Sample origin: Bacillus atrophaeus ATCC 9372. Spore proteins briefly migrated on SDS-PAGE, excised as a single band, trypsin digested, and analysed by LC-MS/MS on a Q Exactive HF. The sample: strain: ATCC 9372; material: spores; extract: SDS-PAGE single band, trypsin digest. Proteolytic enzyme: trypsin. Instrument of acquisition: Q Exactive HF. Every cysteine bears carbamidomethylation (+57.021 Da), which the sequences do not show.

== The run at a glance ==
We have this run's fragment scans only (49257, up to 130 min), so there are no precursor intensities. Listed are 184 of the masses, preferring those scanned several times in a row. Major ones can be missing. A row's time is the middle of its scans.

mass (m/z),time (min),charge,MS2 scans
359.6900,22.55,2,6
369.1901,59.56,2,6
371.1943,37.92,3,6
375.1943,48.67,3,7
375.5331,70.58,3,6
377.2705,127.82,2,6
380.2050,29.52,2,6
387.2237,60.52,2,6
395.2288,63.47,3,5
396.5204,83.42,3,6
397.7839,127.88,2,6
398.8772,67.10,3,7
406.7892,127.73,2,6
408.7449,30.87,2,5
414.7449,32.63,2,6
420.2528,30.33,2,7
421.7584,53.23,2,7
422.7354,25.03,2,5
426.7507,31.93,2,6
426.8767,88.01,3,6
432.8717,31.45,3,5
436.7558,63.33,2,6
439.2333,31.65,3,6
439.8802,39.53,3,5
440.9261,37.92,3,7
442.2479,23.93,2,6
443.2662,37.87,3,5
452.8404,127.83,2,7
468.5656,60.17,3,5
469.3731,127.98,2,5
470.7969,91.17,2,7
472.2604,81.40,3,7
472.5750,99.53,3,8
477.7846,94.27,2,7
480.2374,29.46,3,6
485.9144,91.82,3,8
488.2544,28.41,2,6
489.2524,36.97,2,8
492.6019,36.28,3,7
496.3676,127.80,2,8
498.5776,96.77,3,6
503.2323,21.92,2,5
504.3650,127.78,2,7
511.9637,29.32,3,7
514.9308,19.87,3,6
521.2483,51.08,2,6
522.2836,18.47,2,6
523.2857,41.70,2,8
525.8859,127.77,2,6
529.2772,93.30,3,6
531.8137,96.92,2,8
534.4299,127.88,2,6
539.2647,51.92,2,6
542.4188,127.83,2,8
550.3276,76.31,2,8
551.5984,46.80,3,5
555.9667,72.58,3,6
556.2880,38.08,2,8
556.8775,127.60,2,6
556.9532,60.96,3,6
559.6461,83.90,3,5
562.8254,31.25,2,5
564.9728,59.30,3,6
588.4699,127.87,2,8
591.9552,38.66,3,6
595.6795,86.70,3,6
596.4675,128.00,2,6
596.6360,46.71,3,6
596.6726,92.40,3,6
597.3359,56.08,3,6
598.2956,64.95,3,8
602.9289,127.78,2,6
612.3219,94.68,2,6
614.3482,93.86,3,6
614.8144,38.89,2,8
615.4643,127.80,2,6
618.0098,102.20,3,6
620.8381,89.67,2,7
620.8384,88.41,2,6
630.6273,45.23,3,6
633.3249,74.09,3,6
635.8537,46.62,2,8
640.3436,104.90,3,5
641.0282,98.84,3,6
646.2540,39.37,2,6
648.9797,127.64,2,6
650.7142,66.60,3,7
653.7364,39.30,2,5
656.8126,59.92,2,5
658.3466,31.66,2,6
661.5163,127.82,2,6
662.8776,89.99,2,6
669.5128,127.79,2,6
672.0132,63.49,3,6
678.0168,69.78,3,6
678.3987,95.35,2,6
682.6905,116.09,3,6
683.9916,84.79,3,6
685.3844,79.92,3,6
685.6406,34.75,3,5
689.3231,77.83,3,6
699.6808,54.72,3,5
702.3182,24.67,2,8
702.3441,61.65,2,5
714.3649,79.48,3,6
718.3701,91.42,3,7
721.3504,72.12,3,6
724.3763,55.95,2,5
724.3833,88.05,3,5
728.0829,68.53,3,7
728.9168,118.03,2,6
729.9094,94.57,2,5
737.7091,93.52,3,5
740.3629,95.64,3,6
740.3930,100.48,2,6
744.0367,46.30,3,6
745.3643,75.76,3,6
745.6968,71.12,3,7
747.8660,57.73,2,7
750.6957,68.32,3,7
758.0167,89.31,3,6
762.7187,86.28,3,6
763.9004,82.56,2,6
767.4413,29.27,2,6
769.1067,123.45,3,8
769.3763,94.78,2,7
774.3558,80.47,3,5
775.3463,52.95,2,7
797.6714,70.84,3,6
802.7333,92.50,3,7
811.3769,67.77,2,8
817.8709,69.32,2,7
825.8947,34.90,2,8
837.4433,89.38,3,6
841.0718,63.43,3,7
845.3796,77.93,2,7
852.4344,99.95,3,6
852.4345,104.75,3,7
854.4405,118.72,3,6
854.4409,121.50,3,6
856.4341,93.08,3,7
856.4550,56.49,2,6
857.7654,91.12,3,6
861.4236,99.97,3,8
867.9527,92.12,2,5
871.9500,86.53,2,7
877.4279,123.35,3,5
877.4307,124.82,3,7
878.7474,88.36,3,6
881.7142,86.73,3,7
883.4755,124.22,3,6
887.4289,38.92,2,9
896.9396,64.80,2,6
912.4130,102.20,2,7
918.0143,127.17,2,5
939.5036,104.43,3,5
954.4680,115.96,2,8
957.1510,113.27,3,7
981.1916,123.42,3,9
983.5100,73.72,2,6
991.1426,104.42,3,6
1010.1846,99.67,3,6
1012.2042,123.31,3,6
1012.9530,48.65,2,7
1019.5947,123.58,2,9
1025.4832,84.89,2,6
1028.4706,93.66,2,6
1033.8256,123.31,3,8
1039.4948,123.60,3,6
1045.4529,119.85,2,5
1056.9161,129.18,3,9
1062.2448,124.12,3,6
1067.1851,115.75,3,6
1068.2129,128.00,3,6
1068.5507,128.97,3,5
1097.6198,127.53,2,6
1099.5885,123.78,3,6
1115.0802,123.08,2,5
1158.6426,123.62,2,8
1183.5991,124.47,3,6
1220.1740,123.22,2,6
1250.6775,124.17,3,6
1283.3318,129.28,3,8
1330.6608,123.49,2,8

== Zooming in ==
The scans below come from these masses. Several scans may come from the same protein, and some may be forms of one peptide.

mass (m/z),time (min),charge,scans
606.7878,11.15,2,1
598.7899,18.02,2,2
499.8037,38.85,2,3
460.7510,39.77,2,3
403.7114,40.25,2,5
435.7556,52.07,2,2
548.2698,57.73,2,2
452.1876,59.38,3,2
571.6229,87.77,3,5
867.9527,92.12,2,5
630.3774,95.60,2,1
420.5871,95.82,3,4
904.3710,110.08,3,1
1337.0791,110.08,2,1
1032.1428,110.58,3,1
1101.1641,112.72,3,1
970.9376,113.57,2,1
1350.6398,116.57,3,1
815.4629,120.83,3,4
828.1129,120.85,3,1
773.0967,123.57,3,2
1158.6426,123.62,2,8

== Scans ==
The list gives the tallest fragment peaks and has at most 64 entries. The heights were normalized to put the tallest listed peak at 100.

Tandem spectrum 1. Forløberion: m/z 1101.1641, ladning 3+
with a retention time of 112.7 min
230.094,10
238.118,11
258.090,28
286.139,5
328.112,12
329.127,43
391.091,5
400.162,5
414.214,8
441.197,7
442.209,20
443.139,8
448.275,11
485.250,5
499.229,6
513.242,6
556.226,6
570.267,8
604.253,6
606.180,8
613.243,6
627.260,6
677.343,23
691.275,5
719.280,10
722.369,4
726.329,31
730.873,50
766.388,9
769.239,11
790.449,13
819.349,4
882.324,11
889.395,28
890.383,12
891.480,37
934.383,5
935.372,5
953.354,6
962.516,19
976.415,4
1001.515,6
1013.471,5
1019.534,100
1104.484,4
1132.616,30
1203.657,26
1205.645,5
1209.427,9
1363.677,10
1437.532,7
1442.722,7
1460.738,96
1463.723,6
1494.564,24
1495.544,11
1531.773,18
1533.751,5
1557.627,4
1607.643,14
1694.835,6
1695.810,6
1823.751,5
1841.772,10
Identified fragments:
| m/z | ion |
|---|---|
| 448.275 | y4 |
| 677.343 | y6 |
| 891.480 | y8 |
| 962.516 | y9 |
| 1019.534 | y10 |
| 1132.616 | y11 |
| 1203.657 | y12 |
| 1363.677 | y13 |
| 1460.738 | y14 |
| 730.873 | y14++ |
| 1531.773 | y15 |
| 766.388 | y15++ |
| 1694.835 | y16 |
| 286.139 | b3 |
| 613.243 | b6 |
| 726.329 | b7 |
| 889.395 | b8 |
| 976.415 | b9 |
| 1104.484 | b10 |
| 1494.564 | b13 |
| 1607.643 | b14 |
| 1841.772 | b16 |
| 1001.515 | y10-H2O |
| 1442.722 | y14-H2O |
| 722.369 | y14-NH3++ |
| 1823.751 | b16-H2O |
| 230.094 | int(PC-CO) |
| 258.090 | int(PC) |
| 328.112 | int(DPD) |
| 329.127 | int(APC) |
| 391.091 | int(DCD) |
| 400.162 | int(APCA) |
| 441.197 | int(PDDI) |
| 442.209 | int(PCAL) |
| 443.139 | int(DPDD) |
| 499.229 | int(PCALG) |
| 570.267 | int(PCALGA) |
Rank 1: AVDPDDIYSQDCDIYAPCALGATINDSTIK
Conf.: almost certain
From: Leucine dehydrogenase (BATR1942_10345, A0ABM5LYN3)

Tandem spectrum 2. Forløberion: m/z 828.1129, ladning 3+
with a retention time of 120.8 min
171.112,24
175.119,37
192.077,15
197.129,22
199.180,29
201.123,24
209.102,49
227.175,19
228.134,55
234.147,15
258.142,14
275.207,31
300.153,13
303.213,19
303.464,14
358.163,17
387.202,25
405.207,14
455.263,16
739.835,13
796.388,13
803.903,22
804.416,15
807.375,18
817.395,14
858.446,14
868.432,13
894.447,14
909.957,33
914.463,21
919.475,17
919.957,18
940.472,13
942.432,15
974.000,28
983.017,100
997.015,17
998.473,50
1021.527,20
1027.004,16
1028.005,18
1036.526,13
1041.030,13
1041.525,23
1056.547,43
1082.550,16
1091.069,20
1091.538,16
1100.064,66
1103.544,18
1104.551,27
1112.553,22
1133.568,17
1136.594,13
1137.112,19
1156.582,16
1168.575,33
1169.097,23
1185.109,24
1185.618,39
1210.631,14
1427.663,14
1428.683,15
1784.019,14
Identified fragments:
| m/z | ion |
|---|---|
| 275.207 | y2 |
| 983.017 | y16++ |
| 1056.547 | y17++ |
| 1100.064 | y18++ |
| 1185.109 | y20++ |
| 171.112 | b2 |
| 1082.550 | y9-H2O |
| 974.000 | y16-H2O++ |
| 1091.069 | y18-H2O++ |
| 1091.538 | y18-NH3++ |
| 258.142 | int(GLS) |
| 1185.618 | y20++ iso1 |
Rank 1: LGLSFPQNWLLIADQFNIVKK, carrying a potassium ion in place of a proton (+37.956 Da) at an undetermined site
Conf.: about even
From: Spore peptidoglycan hydrolase (BATR1942_18690, A0ABN3ZFU9), if the peptide is right

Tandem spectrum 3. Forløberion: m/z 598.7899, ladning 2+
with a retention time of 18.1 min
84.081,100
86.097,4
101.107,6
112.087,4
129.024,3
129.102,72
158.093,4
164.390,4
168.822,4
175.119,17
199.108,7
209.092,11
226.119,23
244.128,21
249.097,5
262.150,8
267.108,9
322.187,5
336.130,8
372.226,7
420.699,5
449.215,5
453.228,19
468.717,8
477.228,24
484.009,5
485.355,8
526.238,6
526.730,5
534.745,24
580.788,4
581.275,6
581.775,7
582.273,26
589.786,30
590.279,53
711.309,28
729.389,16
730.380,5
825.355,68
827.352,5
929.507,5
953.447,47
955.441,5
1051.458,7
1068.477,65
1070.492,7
Identified fragments:
| m/z | ion |
|---|---|
| 175.119 | y1 |
| 322.187 | y2 |
| 453.228 | y3 |
| 582.273 | y4 |
| 711.309 | y5 |
| 825.355 | y6 |
| 953.447 | y7 |
| 477.228 | y7++ |
| 1068.477 | y8 |
| 534.745 | y8++ |
| 244.128 | b2 |
| 372.226 | b3 |
| 158.093 | y1-NH3 |
| 468.717 | y7-NH3++ |
| 1051.458 | y8-NH3 |
| 226.119 | b2-H2O |
| 101.107 | a1 |
| 589.786 | p-H2O++ |
| 590.279 | p-NH3++ |
| 84.081 | immonium K-NH3 |
| 112.087 | immonium R-NH3 |
Rank 1: KDKNEEMFR
Conf.: almost certain
From: Leucine dehydrogenase (BATR1942_10345, A0ABM5LYN3)

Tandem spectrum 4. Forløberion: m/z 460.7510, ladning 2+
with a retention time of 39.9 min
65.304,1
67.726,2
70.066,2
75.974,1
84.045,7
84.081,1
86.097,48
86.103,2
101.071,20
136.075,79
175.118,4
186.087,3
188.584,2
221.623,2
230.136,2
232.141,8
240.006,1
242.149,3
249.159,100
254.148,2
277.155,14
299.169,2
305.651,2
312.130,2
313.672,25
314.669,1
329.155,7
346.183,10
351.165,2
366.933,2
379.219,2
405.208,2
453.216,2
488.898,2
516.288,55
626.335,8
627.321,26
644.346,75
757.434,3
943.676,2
Identified fragments:
| m/z | ion |
|---|---|
| 175.118 | y1 |
| 232.141 | y2 |
| 346.183 | y3 |
| 230.136 | y4++ |
| 516.288 | y5 |
| 644.346 | y6 |
| 757.434 | y7 |
| 379.219 | y7++ |
| 277.155 | b2 |
| 405.208 | b3 |
| 329.155 | y3-NH3 |
| 221.623 | y4-NH3++ |
| 627.321 | y6-NH3 |
| 249.159 | a2 |
| 186.087 | int(QG) |
| 242.149 | int(IQ) |
| 299.169 | int(IQG) |
| 84.045 | immonium Q-NH3 |
| 86.097 | immonium L/I |
| 101.071 | immonium Q |
| 136.075 | immonium Y |
Rank 1: YIQGLNGR
Conf.: almost certain
From: Leucine dehydrogenase (BATR1942_10345, A0ABM5LYN3)

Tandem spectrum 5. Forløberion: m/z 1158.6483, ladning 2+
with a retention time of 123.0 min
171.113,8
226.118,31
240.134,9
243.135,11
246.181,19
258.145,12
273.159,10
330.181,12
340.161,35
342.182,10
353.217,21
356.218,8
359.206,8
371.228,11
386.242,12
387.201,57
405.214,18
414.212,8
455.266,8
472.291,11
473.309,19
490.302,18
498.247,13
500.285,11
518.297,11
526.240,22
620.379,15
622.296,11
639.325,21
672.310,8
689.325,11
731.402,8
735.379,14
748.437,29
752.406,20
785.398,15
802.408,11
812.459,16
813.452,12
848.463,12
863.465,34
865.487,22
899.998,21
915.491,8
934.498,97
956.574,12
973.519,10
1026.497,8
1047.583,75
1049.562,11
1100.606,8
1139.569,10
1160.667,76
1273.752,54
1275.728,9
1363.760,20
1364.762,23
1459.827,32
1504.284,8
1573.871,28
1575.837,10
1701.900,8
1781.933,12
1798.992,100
Identified fragments:
| m/z | ion |
|---|---|
| 246.181 | y2 |
| 473.309 | y4 |
| 620.379 | y5 |
| 748.437 | y6 |
| 863.465 | y7 |
| 934.498 | y8 |
| 1047.583 | y9 |
| 1160.667 | y10 |
| 1273.752 | y11 |
| 1459.827 | y12 |
| 1573.871 | y13 |
| 1798.992 | y15 |
| 899.998 | y15++ |
| 973.519 | y16++ |
| 171.113 | b2 |
| 371.228 | b4 |
| 518.297 | b5 |
| 731.402 | y6-NH3 |
| 1781.933 | y15-NH3 |
| 353.217 | b4-H2O |
| 500.285 | b5-H2O |
| 1026.497 | b9-NH3 |
| 1364.762 | b12-H2O |
| 490.302 | a5 |
| 226.118 | int(PQ) |
| 240.134 | int(GLS-H2O) |
| 258.145 | int(GLS) |
| 340.161 | int(PQN) |
| 405.214 | int(GLSF) |
| 414.212 | int(NWL) |
| 526.240 | int(PQNW) |
| 639.325 | int(PQNWL) |
| 752.406 | int(PQNWLL) |
Rank 1: LGLSFPQNWLLIADQFNIVK
Conf.: highly likely
From: Spore peptidoglycan hydrolase (BATR1942_18690, A0ABN3ZFU9)

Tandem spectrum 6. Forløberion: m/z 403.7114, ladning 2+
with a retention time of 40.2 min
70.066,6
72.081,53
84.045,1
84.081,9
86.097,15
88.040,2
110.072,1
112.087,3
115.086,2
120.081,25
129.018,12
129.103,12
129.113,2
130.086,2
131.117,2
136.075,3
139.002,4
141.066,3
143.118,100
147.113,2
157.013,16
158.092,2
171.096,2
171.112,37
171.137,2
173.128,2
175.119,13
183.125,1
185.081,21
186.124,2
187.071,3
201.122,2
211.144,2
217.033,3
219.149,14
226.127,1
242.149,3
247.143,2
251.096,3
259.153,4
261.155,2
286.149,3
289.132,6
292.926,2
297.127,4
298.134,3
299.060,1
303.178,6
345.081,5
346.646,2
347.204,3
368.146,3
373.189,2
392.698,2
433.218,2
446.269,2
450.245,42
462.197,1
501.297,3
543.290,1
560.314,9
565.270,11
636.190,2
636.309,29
Identified fragments:
| m/z | ion |
|---|---|
| 175.119 | y1 |
| 303.178 | y3 |
| 450.245 | y4 |
| 565.270 | y5 |
| 636.309 | y6 |
| 171.112 | b2 |
| 242.149 | b3 |
| 158.092 | y1-NH3 |
| 286.149 | y3-NH3 |
| 433.218 | y4-NH3 |
| 143.118 | a2 |
| 187.071 | int(AD) |
| 72.081 | immonium V |
| 88.040 | immonium D |
| 112.087 | immonium R-NH3 |
| 120.081 | immonium F |
| 129.113 | immonium R |
Rank 1: AVADFGAR
Conf.: almost certain
From: Leucine dehydrogenase (BATR1942_10345, A0ABM5LYN3)

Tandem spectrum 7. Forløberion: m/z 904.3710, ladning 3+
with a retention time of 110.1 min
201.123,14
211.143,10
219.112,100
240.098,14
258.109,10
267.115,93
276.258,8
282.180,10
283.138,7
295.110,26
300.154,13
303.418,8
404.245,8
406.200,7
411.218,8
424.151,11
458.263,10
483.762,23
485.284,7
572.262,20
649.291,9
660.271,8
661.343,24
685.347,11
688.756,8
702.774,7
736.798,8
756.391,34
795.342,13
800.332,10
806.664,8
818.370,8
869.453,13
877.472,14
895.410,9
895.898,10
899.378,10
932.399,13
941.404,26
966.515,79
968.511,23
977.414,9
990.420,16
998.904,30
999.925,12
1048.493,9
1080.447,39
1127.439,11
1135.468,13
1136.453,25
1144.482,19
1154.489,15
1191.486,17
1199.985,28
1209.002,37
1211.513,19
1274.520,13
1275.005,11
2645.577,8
Identified fragments:
| m/z | ion |
|---|---|
| 404.245 | y4 |
| 661.343 | y6 |
| 1211.513 | y10 |
| 941.404 | y15++ |
| 998.904 | y16++ |
| 1080.447 | y17++ |
| 1144.482 | y18++ |
| 1209.002 | y19++ |
| 1274.520 | y20++ |
| 295.110 | b2 |
| 424.151 | b3 |
| 932.399 | y15-H2O++ |
| 990.420 | y16-NH3++ |
| 1135.468 | y18-H2O++ |
| 1199.985 | y19-H2O++ |
| 267.115 | a2 |
Rank 1: YMEQYDYEQLVFCQDEQSGLK and a calcium ion in place of two protons (+37.947 Da), position not fixed by the fragments
Conf.: about even
From: Leucine dehydrogenase (BATR1942_10345, A0ABM5LYN3), if the peptide is right

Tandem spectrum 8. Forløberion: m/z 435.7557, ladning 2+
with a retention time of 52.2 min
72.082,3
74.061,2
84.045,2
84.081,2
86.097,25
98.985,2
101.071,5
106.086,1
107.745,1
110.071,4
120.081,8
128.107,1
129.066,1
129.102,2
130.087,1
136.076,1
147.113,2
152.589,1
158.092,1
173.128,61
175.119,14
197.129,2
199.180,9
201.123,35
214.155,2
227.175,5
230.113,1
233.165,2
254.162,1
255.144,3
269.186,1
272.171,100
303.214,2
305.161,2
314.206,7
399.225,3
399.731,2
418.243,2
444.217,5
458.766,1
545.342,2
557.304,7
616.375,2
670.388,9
Identified fragments:
| m/z | ion |
|---|---|
| 175.119 | y1 |
| 272.171 | y2 |
| 444.217 | y4 |
| 557.304 | y5 |
| 670.388 | y6 |
| 201.123 | b2 |
| 314.206 | b3 |
| 158.092 | y1-NH3 |
| 254.162 | y2-H2O |
| 255.144 | y2-NH3 |
| 74.061 | a1 |
| 173.128 | a2 |
| 199.180 | int(II-CO) |
| 227.175 | int(II) |
| 399.225 | int(IIGD) |
| 72.082 | immonium V |
| 86.097 | immonium L/I |
Rank 1: TVIIGDPR
Conf.: almost certain
From: Leucine dehydrogenase (BATR1942_10345, A0ABM5LYN3)

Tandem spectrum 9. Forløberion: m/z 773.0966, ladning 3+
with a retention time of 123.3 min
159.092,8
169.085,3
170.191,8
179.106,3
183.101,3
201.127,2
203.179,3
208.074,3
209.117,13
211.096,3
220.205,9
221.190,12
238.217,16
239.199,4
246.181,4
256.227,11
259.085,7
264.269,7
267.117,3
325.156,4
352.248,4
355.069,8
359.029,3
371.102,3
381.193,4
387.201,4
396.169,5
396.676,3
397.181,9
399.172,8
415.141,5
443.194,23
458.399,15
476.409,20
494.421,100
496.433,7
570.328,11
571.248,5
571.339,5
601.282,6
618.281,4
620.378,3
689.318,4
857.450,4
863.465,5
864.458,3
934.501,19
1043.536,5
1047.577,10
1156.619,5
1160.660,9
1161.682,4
Identified fragments:
| m/z | ion |
|---|---|
| 246.181 | y2 |
| 620.378 | y5 |
| 863.465 | y7 |
| 934.501 | y8 |
| 1047.577 | y9 |
| 1160.660 | y10 |
| 857.450 | b8 |
| 1043.536 | b9 |
| 1156.619 | b10 |
| 159.092 | immonium W |
Rank 1: LGLSFPQNWLLIADQFNIVK picked at isotope +1
Conf.: highly likely
From: Spore peptidoglycan hydrolase (BATR1942_18690, A0ABN3ZFU9)

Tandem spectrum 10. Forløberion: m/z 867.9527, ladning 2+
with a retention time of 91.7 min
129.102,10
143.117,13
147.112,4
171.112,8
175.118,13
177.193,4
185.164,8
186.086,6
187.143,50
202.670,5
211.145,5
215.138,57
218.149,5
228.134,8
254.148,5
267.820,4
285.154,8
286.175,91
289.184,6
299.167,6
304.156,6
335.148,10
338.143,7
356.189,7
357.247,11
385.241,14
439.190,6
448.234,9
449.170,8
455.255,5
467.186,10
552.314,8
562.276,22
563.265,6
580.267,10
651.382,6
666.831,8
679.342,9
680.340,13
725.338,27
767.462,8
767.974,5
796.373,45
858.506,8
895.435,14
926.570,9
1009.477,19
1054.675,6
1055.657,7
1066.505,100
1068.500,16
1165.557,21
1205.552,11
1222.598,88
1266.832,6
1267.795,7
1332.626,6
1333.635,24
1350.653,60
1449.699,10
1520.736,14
Identified fragments:
| m/z | ion |
|---|---|
| 175.118 | y1 |
| 335.148 | y2 |
| 448.234 | y3 |
| 562.276 | y4 |
| 725.338 | y5 |
| 796.373 | y6 |
| 895.435 | y7 |
| 1009.477 | y8 |
| 1066.505 | y9 |
| 1165.557 | y10 |
| 1222.598 | y11 |
| 1350.653 | y12 |
| 1449.699 | y13 |
| 1520.736 | y14 |
| 215.138 | b2 |
| 286.175 | b3 |
| 385.241 | b4 |
| 1205.552 | y11-NH3 |
| 1333.635 | y12-NH3 |
| 552.314 | b6-H2O |
| 651.382 | b7-H2O |
| 187.143 | a2 |
| 357.247 | a4 |
| 143.117 | int(AV-CO) |
| 171.112 | int(AV) |
| 186.086 | int(QG) |
| 228.134 | int(VQ) |
| 285.154 | int(VQG) |
| 299.167 | int(AVQ) |
| 356.189 | int(AVQG) |
Rank 1: TIAVQGVGNVAYNLCR
Conf.: almost certain
From: Leucine dehydrogenase (BATR1942_10345, A0ABM5LYN3)
Likely interfering peptide: EAHELVKPILEAIAAK, charge 2, m/z 866.50; its peaks: y1 147.112, y2 218.149, y3 289.184, b3 338.143, b4 467.186, b5 580.267, b6 679.342

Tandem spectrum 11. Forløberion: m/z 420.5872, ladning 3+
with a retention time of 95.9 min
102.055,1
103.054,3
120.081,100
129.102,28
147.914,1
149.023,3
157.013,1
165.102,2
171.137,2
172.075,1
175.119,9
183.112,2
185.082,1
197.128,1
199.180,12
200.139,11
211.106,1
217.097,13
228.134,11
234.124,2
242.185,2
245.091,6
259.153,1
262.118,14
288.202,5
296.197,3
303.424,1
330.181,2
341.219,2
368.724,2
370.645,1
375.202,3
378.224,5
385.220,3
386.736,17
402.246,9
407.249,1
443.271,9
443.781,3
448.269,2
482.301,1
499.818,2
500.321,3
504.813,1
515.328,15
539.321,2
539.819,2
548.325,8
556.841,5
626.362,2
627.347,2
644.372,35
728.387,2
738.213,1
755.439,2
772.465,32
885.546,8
Identified fragments:
| m/z | ion |
|---|---|
| 175.119 | y1 |
| 288.202 | y2 |
| 402.246 | y3 |
| 515.328 | y4 |
| 644.372 | y5 |
| 772.465 | y6 |
| 386.736 | y6++ |
| 885.546 | y7 |
| 499.818 | y8++ |
| 556.841 | y9++ |
| 262.118 | b2 |
| 375.202 | b3 |
| 385.220 | y3-NH3 |
| 626.362 | y5-H2O |
| 627.347 | y5-NH3 |
| 755.439 | y6-NH3 |
| 378.224 | y6-NH3++ |
| 548.325 | y9-NH3++ |
| 245.091 | b2-NH3 |
| 728.387 | b6-NH3 |
| 234.124 | a2 |
| 200.139 | int(NL-CO) |
| 228.134 | int(NL) |
| 242.185 | int(IK) |
| 341.219 | int(NLI) |
| 102.055 | immonium E |
| 120.081 | immonium F |
Rank 1: FNLIKELNLR
Conf.: almost certain
From: Spore peptidoglycan hydrolase (BATR1942_18690, A0ABN3ZFU9)

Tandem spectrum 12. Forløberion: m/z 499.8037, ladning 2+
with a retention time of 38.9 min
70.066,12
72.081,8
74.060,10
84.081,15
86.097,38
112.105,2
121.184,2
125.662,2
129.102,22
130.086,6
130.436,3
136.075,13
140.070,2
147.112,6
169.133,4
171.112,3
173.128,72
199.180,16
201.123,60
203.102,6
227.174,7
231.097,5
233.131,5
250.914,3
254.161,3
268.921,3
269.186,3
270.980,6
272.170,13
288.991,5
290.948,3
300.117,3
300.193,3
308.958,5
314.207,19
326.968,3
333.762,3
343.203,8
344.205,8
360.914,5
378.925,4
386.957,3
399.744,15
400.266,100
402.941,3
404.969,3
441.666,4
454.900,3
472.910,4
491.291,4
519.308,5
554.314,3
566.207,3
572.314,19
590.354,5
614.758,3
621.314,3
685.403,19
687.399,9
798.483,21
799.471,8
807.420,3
Against scan 8, the neutral mass is about 128.10 Da heavier. Recurring here: scan 8's b2 and b3. Moved by the same mass: scan 8's y2 to 400.266 (y3 here), y4 to 572.314 (y5 here), y5 to 685.403 (y6 here), y6 to 798.483 (y7 here).
Identified fragments:
| m/z | ion |
|---|---|
| 147.112 | y1 |
| 400.266 | y3 |
| 572.314 | y5 |
| 685.403 | y6 |
| 343.203 | y6++ |
| 798.483 | y7 |
| 399.744 | y7++ |
| 201.123 | b2 |
| 314.207 | b3 |
| 129.102 | y1-H2O |
| 130.086 | y1-NH3 |
| 74.060 | a1 |
| 173.128 | a2 |
| 491.291 | p-NH3++ |
| 171.112 | int(IG) |
| 199.180 | int(II-CO) |
| 227.174 | int(II) |
| 254.161 | int(PR) |
| 70.066 | immonium P |
| 72.081 | immonium V |
| 84.081 | immonium K-NH3 |
| 86.097 | immonium L/I |
Rank 1: TVIIGDPRK
Conf.: almost certain
From: Leucine dehydrogenase (BATR1942_10345, A0ABM5LYN3)

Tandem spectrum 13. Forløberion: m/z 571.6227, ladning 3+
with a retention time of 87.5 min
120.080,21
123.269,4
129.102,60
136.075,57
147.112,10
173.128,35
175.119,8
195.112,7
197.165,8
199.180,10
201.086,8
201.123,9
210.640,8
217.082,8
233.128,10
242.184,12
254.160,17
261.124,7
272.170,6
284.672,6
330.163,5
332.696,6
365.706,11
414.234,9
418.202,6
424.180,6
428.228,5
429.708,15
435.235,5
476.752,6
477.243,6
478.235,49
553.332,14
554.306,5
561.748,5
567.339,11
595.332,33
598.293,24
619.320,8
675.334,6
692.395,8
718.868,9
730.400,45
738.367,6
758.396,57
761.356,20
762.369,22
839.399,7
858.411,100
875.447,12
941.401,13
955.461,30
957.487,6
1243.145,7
Identified fragments: no ion series assigned
Rank 1: none found

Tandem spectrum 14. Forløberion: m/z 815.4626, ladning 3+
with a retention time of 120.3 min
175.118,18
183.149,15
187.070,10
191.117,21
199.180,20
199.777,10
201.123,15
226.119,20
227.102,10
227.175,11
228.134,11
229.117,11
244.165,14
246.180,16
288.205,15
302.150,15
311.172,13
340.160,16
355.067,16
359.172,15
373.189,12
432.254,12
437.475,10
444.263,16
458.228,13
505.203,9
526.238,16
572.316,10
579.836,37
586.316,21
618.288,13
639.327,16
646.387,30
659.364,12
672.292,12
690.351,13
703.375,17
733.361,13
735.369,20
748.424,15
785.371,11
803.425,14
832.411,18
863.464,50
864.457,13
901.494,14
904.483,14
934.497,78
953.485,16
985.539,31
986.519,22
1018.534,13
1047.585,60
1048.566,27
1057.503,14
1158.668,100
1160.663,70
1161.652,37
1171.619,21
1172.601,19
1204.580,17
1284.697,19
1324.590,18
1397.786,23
Relative to scan 5, this peptide measures about 128.08 Da heavier. Recurring here: that scan's y2, y6, y7, y8, y9 and y10. Moved by the same mass: scan 5's b5 to 646.387 (b6 here).
Identified fragments:
| m/z | ion |
|---|---|
| 246.180 | y2 |
| 748.424 | y6 |
| 863.464 | y7 |
| 934.497 | y8 |
| 1047.585 | y9 |
| 1160.663 | y10 |
| 646.387 | b6 |
| 985.539 | b9 |
| 1171.619 | b10 |
| 586.316 | b10++ |
| 1284.697 | b11 |
| 1397.786 | b12 |
| 986.519 | b17++ |
| 572.316 | y10-NH3++ |
| 904.483 | b16-NH3++ |
| 340.160 | int(PQN) |
| 505.203 | int(DQFN) |
| 526.238 | int(PQNW) |
Rank 1: KLGLSFPQNWLLIADQFNIVK
Conf.: almost certain
From: Spore peptidoglycan hydrolase (BATR1942_18690, A0ABN3ZFU9)

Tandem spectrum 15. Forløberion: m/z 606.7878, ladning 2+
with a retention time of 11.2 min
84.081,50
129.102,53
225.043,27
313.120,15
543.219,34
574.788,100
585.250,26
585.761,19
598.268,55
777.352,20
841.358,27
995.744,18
Identified fragments:
| m/z | ion |
|---|---|
| 598.268 | y4 |
| 841.358 | y6 |
| 777.352 | y6-CH4SO |
| 574.788 | p-CH4SO++ |
| 84.081 | immonium K-NH3 |
Rank 1: KDKNEEM(ox)FR
Conf.: highly likely
From: Leucine dehydrogenase (BATR1942_10345, A0ABM5LYN3)

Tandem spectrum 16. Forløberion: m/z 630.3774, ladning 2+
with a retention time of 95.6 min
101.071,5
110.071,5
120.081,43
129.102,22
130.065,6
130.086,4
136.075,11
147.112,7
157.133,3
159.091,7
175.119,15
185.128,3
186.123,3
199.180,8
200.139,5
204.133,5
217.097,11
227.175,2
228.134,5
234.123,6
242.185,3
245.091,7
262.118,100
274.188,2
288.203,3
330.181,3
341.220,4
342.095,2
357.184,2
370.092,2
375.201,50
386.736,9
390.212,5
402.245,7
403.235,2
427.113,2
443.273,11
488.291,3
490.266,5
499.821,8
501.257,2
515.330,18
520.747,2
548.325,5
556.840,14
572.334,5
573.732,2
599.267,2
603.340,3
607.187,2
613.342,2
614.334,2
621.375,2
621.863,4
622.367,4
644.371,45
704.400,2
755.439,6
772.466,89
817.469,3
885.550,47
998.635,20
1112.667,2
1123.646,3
Same neutral mass as scan 11, in a different charge state and at about the same time. The peaks in common include scan 11's y3, y4, y5, y6, y6++, y7, y8++ and y9++.
Identified fragments:
| m/z | ion |
|---|---|
| 175.119 | y1 |
| 288.203 | y2 |
| 402.245 | y3 |
| 515.330 | y4 |
| 644.371 | y5 |
| 772.466 | y6 |
| 386.736 | y6++ |
| 885.550 | y7 |
| 998.635 | y8 |
| 499.821 | y8++ |
| 1112.667 | y9 |
| 556.840 | y9++ |
| 262.118 | b2 |
| 375.201 | b3 |
| 755.439 | y6-NH3 |
| 548.325 | y9-NH3++ |
| 245.091 | b2-NH3 |
| 234.123 | a2 |
| 621.375 | p-H2O++ |
| 621.863 | p-NH3++ |
| 199.180 | int(LI-CO) |
| 200.139 | int(NL-CO) |
| 227.175 | int(LI) |
| 228.134 | int(NL) |
| 242.185 | int(IK) |
| 341.220 | int(NLI) |
| 120.081 | immonium F |
| 622.367 | p-NH3++ iso1 |
Rank 1: FNLIKELNLR
Conf.: almost certain
From: Spore peptidoglycan hydrolase (BATR1942_18690, A0ABN3ZFU9)

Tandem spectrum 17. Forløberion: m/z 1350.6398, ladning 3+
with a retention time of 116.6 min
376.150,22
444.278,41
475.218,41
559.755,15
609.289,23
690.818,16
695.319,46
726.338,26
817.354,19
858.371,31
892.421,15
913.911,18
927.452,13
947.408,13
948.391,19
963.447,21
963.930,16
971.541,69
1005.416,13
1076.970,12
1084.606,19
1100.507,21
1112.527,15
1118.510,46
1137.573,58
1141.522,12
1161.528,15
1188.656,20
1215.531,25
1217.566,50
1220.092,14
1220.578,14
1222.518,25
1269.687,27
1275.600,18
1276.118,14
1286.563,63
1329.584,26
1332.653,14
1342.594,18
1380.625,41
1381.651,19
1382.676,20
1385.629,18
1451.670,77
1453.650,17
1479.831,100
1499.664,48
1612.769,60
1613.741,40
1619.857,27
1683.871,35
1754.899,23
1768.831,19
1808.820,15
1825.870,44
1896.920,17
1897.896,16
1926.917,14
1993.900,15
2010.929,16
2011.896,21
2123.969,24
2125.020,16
Identified fragments:
| m/z | ion |
|---|---|
| 475.218 | y4 |
| 695.319 | y6 |
| 858.371 | y7 |
| 1100.507 | y9 |
| 1215.531 | y10 |
| 1286.563 | y11 |
| 1385.629 | y12 |
| 1499.664 | y13 |
| 1612.769 | y14 |
| 1768.831 | y16 |
| 1825.870 | y17 |
| 1896.920 | y18 |
| 2011.896 | y19 |
| 2125.020 | y20 |
| 1112.527 | y21++ |
| 817.354 | b7 |
| 948.391 | b8 |
| 1005.416 | b9 |
| 1118.510 | b10 |
| 559.755 | b10++ |
| 1217.566 | b11 |
| 609.289 | b11++ |
| 1380.625 | b12 |
| 690.818 | b12++ |
| 1451.670 | b13 |
| 726.338 | b13++ |
| 913.911 | b16++ |
| 963.447 | b17++ |
| 1141.522 | b21++ |
| 1276.118 | b24++ |
| 1382.676 | b26++ |
| 1993.900 | y19-H2O |
| 1808.820 | b16-H2O |
| 1161.528 | b22-NH3++ |
| 376.150 | int(PDY) |
Rank 1: HGDQIHEMGIVYAPDYVIN(deam)AGGVINVADELYGYNADR
Conf.: about even
Next best: HGDQIHEMGIVYAPDYVINAGGVINVADELYGYNADR picked at isotope +1 (less likely)
Deamidation and a 13C precursor both add about 1 Da.
From: Leucine dehydrogenase (BATR1942_10345, A0ABM5LYN3)

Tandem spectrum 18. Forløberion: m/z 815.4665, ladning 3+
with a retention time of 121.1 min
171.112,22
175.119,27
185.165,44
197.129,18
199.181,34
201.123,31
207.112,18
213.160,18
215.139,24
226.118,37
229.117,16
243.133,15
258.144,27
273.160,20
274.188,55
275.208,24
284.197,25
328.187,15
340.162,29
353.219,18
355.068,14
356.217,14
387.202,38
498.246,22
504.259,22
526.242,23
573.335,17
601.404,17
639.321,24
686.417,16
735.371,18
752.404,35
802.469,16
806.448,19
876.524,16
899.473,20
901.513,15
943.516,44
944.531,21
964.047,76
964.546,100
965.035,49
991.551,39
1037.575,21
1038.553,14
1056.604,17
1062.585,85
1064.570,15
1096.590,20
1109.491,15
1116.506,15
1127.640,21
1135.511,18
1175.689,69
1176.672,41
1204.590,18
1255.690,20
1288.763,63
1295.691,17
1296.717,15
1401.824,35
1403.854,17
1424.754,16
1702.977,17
Compared with scan 5, the neutral mass is about 128.10 Da heavier. The peaks in common include that scan's b2. Shifted by that mass: scan 5's y4 to 601.404 (y5 here), y6 to 876.524 (y7 here), y7 to 991.551 (y8 here), y8 to 1062.585 (y9 here), y9 to 1175.689 (y10 here).
Identified fragments:
| m/z | ion |
|---|---|
| 275.208 | y2 |
| 601.404 | y5 |
| 876.524 | y7 |
| 991.551 | y8 |
| 1062.585 | y9 |
| 1175.689 | y10 |
| 1288.763 | y11 |
| 1401.824 | y12 |
| 964.047 | y16++ |
| 1037.575 | y17++ |
| 171.112 | b2 |
| 284.197 | b3 |
| 353.219 | b4-H2O |
| 258.144 | int(GLS) |
| 340.162 | int(PQN) |
| 526.242 | int(PQNW) |
| 639.321 | int(PQNWL) |
| 752.404 | int(PQNWLL) |
| 964.546 | y16++ iso1 |
Rank 1: LGLSFPQNWLLIADQFNIVKK
Conf.: highly likely
From: Spore peptidoglycan hydrolase (BATR1942_18690, A0ABN3ZFU9)

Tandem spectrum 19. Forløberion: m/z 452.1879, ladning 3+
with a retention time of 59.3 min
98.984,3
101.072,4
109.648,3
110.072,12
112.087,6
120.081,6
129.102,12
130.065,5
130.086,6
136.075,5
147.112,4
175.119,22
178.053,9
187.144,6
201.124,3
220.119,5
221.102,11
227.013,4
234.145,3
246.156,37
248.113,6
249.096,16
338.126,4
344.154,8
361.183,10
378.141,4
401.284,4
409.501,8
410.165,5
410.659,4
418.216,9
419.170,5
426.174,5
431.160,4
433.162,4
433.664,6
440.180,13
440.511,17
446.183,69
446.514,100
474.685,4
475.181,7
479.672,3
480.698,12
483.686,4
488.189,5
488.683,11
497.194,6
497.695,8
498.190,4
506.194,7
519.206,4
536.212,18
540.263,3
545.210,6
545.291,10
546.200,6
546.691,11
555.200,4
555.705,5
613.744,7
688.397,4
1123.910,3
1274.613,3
Identified fragments:
| m/z | ion |
|---|---|
| 175.119 | y1 |
| 246.156 | y2 |
| 361.183 | y3 |
| 338.126 | y5++ |
| 431.160 | y6++ |
| 480.698 | y7++ |
| 545.210 | y8++ |
| 613.744 | y9++ |
| 409.501 | y9+++ |
| 497.695 | b7++ |
| 555.200 | b8++ |
| 344.154 | y3-NH3 |
| 536.212 | y8-H2O++ |
| 248.113 | b2-H2O |
| 249.096 | b2-NH3 |
| 378.141 | b3-NH3 |
| 488.683 | b7-H2O++ |
| 546.200 | b8-H2O++ |
| 546.691 | b8-NH3++ |
| 101.072 | a1 |
| 446.183 | p-H2O+++ |
| 446.514 | p-NH3+++ |
| 110.072 | immonium H |
| 112.087 | immonium R-NH3 |
| 120.081 | immonium F |
| 555.705 | b8++ iso1 |
Rank 1: QHEVWFEDAR plus a calcium ion in place of two protons (+37.947 Da), site not determined
Conf.: highly likely
From: Spore peptidoglycan hydrolase (BATR1942_18690, A0ABN3ZFU9)

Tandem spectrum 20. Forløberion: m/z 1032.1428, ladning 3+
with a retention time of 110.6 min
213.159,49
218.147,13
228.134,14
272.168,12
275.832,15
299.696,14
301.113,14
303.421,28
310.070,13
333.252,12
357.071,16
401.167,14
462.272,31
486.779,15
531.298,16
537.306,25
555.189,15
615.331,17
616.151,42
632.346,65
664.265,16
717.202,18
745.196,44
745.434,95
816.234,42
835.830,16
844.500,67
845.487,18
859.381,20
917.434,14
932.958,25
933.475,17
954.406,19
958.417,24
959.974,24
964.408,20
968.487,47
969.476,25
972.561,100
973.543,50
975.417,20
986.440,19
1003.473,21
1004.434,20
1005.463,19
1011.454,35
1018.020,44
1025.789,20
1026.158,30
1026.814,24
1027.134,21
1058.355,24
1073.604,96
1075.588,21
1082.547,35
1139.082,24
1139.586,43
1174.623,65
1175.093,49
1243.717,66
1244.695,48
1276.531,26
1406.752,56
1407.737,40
Identified fragments: no ion series assigned
Rank 1: no peptide assigned

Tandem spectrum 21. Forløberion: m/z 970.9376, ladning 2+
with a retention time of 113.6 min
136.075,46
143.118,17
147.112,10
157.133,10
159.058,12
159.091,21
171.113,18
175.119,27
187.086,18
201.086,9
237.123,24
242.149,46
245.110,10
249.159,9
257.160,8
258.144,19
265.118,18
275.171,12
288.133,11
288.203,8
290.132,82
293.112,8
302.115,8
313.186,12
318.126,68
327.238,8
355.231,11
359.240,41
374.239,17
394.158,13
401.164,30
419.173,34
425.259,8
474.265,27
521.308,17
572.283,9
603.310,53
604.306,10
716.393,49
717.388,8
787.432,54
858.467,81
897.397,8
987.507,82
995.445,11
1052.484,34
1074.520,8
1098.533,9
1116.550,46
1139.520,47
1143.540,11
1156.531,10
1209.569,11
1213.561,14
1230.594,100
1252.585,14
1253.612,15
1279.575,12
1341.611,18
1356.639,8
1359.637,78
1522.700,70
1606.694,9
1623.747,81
Identified fragments:
| m/z | ion |
|---|---|
| 175.119 | y1 |
| 288.203 | y2 |
| 359.240 | y3 |
| 474.265 | y4 |
| 603.310 | y5 |
| 716.393 | y6 |
| 787.432 | y7 |
| 858.467 | y8 |
| 987.507 | y9 |
| 1116.550 | y10 |
| 1230.594 | y11 |
| 1359.637 | y12 |
| 1522.700 | y13 |
| 1623.747 | y14 |
| 318.126 | b2 |
| 419.173 | b3 |
| 1098.533 | y10-H2O |
| 1213.561 | y11-NH3 |
| 401.164 | b3-H2O |
| 290.132 | a2 |
| 201.086 | int(EA) |
| 237.123 | int(TY-CO) |
| 265.118 | int(TY) |
| 288.133 | int(WT) |
| 293.112 | int(YE) |
| 394.158 | int(TYE) |
| 136.075 | immonium Y |
| 159.091 | immonium W |
Rank 1: MWTYENEEAAIEDALR
Conf.: almost certain
From: Leucine dehydrogenase (BATR1942_10345, A0ABM5LYN3)

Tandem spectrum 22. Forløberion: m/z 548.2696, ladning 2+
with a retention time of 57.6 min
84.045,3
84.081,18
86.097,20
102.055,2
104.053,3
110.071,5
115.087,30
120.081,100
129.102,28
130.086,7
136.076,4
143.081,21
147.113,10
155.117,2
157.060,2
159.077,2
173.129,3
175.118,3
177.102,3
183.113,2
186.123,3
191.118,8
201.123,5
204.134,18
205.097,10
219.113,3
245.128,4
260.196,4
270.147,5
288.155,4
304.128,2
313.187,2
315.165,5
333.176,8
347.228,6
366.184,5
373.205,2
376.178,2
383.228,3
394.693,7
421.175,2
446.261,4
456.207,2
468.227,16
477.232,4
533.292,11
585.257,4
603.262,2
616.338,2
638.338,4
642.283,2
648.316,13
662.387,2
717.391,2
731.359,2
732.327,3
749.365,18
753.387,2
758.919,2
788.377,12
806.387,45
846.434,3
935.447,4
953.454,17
Identified fragments:
| m/z | ion |
|---|---|
| 147.113 | y1 |
| 204.134 | y2 |
| 333.176 | y3 |
| 446.261 | y4 |
| 533.292 | y5 |
| 648.316 | y6 |
| 749.365 | y7 |
| 806.387 | y8 |
| 953.454 | y9 |
| 477.232 | y9++ |
| 143.081 | b2 |
| 129.102 | y1-H2O |
| 130.086 | y1-NH3 |
| 186.123 | y2-H2O |
| 315.165 | y3-H2O |
| 731.359 | y7-H2O |
| 366.184 | y7-H2O++ |
| 788.377 | y8-H2O |
| 394.693 | y8-H2O++ |
| 935.447 | y9-H2O |
| 468.227 | y9-H2O++ |
| 115.087 | a2 |
| 159.077 | int(GT) |
| 173.129 | int(SL-CO) |
| 177.102 | int(FG-CO) |
| 183.113 | int(SL-H2O) |
| 191.118 | int(AF-CO) |
| 201.123 | int(SL) |
| 205.097 | int(FG) |
| 219.113 | int(AF) |
| 84.045 | immonium E-H2O |
| 84.081 | immonium K-NH3 |
| 86.097 | immonium L/I |
| 102.055 | immonium E |
| 120.081 | immonium F |
Rank 1: AAFGTDSLEGK
Conf.: almost certain
From: Leucine dehydrogenase (BATR1942_10345, A0ABM5LYN3)

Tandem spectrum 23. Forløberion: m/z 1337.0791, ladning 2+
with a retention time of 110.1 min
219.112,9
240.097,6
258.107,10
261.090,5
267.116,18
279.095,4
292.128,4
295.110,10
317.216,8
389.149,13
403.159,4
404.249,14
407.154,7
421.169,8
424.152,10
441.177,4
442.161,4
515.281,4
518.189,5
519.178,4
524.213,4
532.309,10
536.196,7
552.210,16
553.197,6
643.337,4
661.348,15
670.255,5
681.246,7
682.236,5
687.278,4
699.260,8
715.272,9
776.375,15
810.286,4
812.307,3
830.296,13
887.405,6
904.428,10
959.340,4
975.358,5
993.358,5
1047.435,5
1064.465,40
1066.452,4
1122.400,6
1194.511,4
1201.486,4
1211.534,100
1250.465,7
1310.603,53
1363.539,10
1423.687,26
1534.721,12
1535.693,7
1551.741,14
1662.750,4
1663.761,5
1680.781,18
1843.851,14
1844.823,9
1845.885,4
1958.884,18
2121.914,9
Identified fragments:
| m/z | ion |
|---|---|
| 317.216 | y3 |
| 404.249 | y4 |
| 532.309 | y5 |
| 661.348 | y6 |
| 776.375 | y7 |
| 904.428 | y8 |
| 1064.465 | y9 |
| 1211.534 | y10 |
| 1310.603 | y11 |
| 1423.687 | y12 |
| 1551.741 | y13 |
| 1680.781 | y14 |
| 1843.851 | y15 |
| 1958.884 | y16 |
| 2121.914 | y17 |
| 295.110 | b2 |
| 424.152 | b3 |
| 552.210 | b4 |
| 715.272 | b5 |
| 830.296 | b6 |
| 993.358 | b7 |
| 1122.400 | b8 |
| 1250.465 | b9 |
| 1363.539 | b10 |
| 515.281 | y5-NH3 |
| 643.337 | y6-H2O |
| 887.405 | y8-NH3 |
| 1047.435 | y9-NH3 |
| 1194.511 | y10-NH3 |
| 1534.721 | y13-NH3 |
| 1662.750 | y14-H2O |
| 1663.761 | y14-NH3 |
| 975.358 | b7-H2O |
| 267.116 | a2 |
| 524.213 | a4 |
| 687.278 | a5 |
| 240.097 | int(EQ-H2O) |
| 258.107 | int(EQ) |
| 261.090 | int(ME) |
| 279.095 | int(YD) |
| 292.128 | int(QY) |
| 389.149 | int(MEQ) |
| 403.159 | int(EQY-H2O) |
| 407.154 | int(QYD) |
| 421.169 | int(EQY) |
| 442.161 | int(YDY) |
| 536.196 | int(EQYD) |
Rank 1: YMEQYDYEQLVFCQDEQSGLK
Conf.: almost certain
From: Leucine dehydrogenase (BATR1942_10345, A0ABM5LYN3)

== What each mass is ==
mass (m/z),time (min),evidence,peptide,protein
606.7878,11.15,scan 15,KDKNEEM(ox)FR,Leucine dehydrogenase (A0ABM5LYN3)
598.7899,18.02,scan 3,KDKNEEMFR,Leucine dehydrogenase (A0ABM5LYN3)
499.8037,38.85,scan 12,TVIIGDPRK,Leucine dehydrogenase (A0ABM5LYN3)
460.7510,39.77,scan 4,YIQGLNGR,Leucine dehydrogenase (A0ABM5LYN3)
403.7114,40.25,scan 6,AVADFGAR,Leucine dehydrogenase (A0ABM5LYN3)
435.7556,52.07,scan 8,TVIIGDPR,Leucine dehydrogenase (A0ABM5LYN3)
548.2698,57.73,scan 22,AAFGTDSLEGK,Leucine dehydrogenase (A0ABM5LYN3)
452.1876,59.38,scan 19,"QHEVWFEDAR plus a calcium ion in place of two protons (+37.947 Da), site not determined",Spore peptidoglycan hydrolase (A0ABN3ZFU9)
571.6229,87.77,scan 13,unlabelled,-
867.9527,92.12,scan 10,TIAVQGVGNVAYNLCR,Leucine dehydrogenase (A0ABM5LYN3)
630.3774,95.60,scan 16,FNLIKELNLR,Spore peptidoglycan hydrolase (A0ABN3ZFU9)
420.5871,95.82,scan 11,FNLIKELNLR,Spore peptidoglycan hydrolase (A0ABN3ZFU9)
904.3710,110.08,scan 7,"YMEQYDYEQLVFCQDEQSGLK plus a calcium ion in place of two protons (+37.947 Da), site not determined (only a guess)","Leucine dehydrogenase (A0ABM5LYN3), if the peptide is right"
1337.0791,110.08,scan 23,YMEQYDYEQLVFCQDEQSGLK,Leucine dehydrogenase (A0ABM5LYN3)
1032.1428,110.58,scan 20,unlabelled,-
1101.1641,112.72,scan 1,AVDPDDIYSQDCDIYAPCALGATINDSTIK,Leucine dehydrogenase (A0ABM5LYN3)
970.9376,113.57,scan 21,MWTYENEEAAIEDALR,Leucine dehydrogenase (A0ABM5LYN3)
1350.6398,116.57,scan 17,HGDQIHEMGIVYAPDYVIN(deam)AGGVINVADELYGYNADR (uncertain),Leucine dehydrogenase (A0ABM5LYN3)
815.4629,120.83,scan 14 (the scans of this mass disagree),KLGLSFPQNWLLIADQFNIVK,Spore peptidoglycan hydrolase (A0ABN3ZFU9)
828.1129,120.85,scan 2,"LGLSFPQNWLLIADQFNIVKK, carrying a potassium ion in place of a proton (+37.956 Da) at an undetermined site (only a guess)","Spore peptidoglycan hydrolase (A0ABN3ZFU9), if the peptide is right"
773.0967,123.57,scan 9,LGLSFPQNWLLIADQFNIVK picked at isotope +1,Spore peptidoglycan hydrolase (A0ABN3ZFU9)
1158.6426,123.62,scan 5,LGLSFPQNWLLIADQFNIVK,Spore peptidoglycan hydrolase (A0ABN3ZFU9)

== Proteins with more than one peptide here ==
- Scans 1, 3, 4, 6, 8, 10, 12, 15, 17, 21, 22 and 23: 11 peptides of Leucine dehydrogenase (BATR1942_10345, A0ABM5LYN3). These scans cover residues 6-26, 45-60, 81-97, 102-109, 164-190, 212-249 and 269-305 of its 364 residues. Scan 7 may belong here too.
- Scans 5, 9, 11, 14, 16, 18 and 19: 5 peptides of Spore peptidoglycan hydrolase (BATR1942_18690, A0ABN3ZFU9). These scans cover residues 372-381, 387-396 and 402-423 of its 426 residues. Scan 2 may belong here too.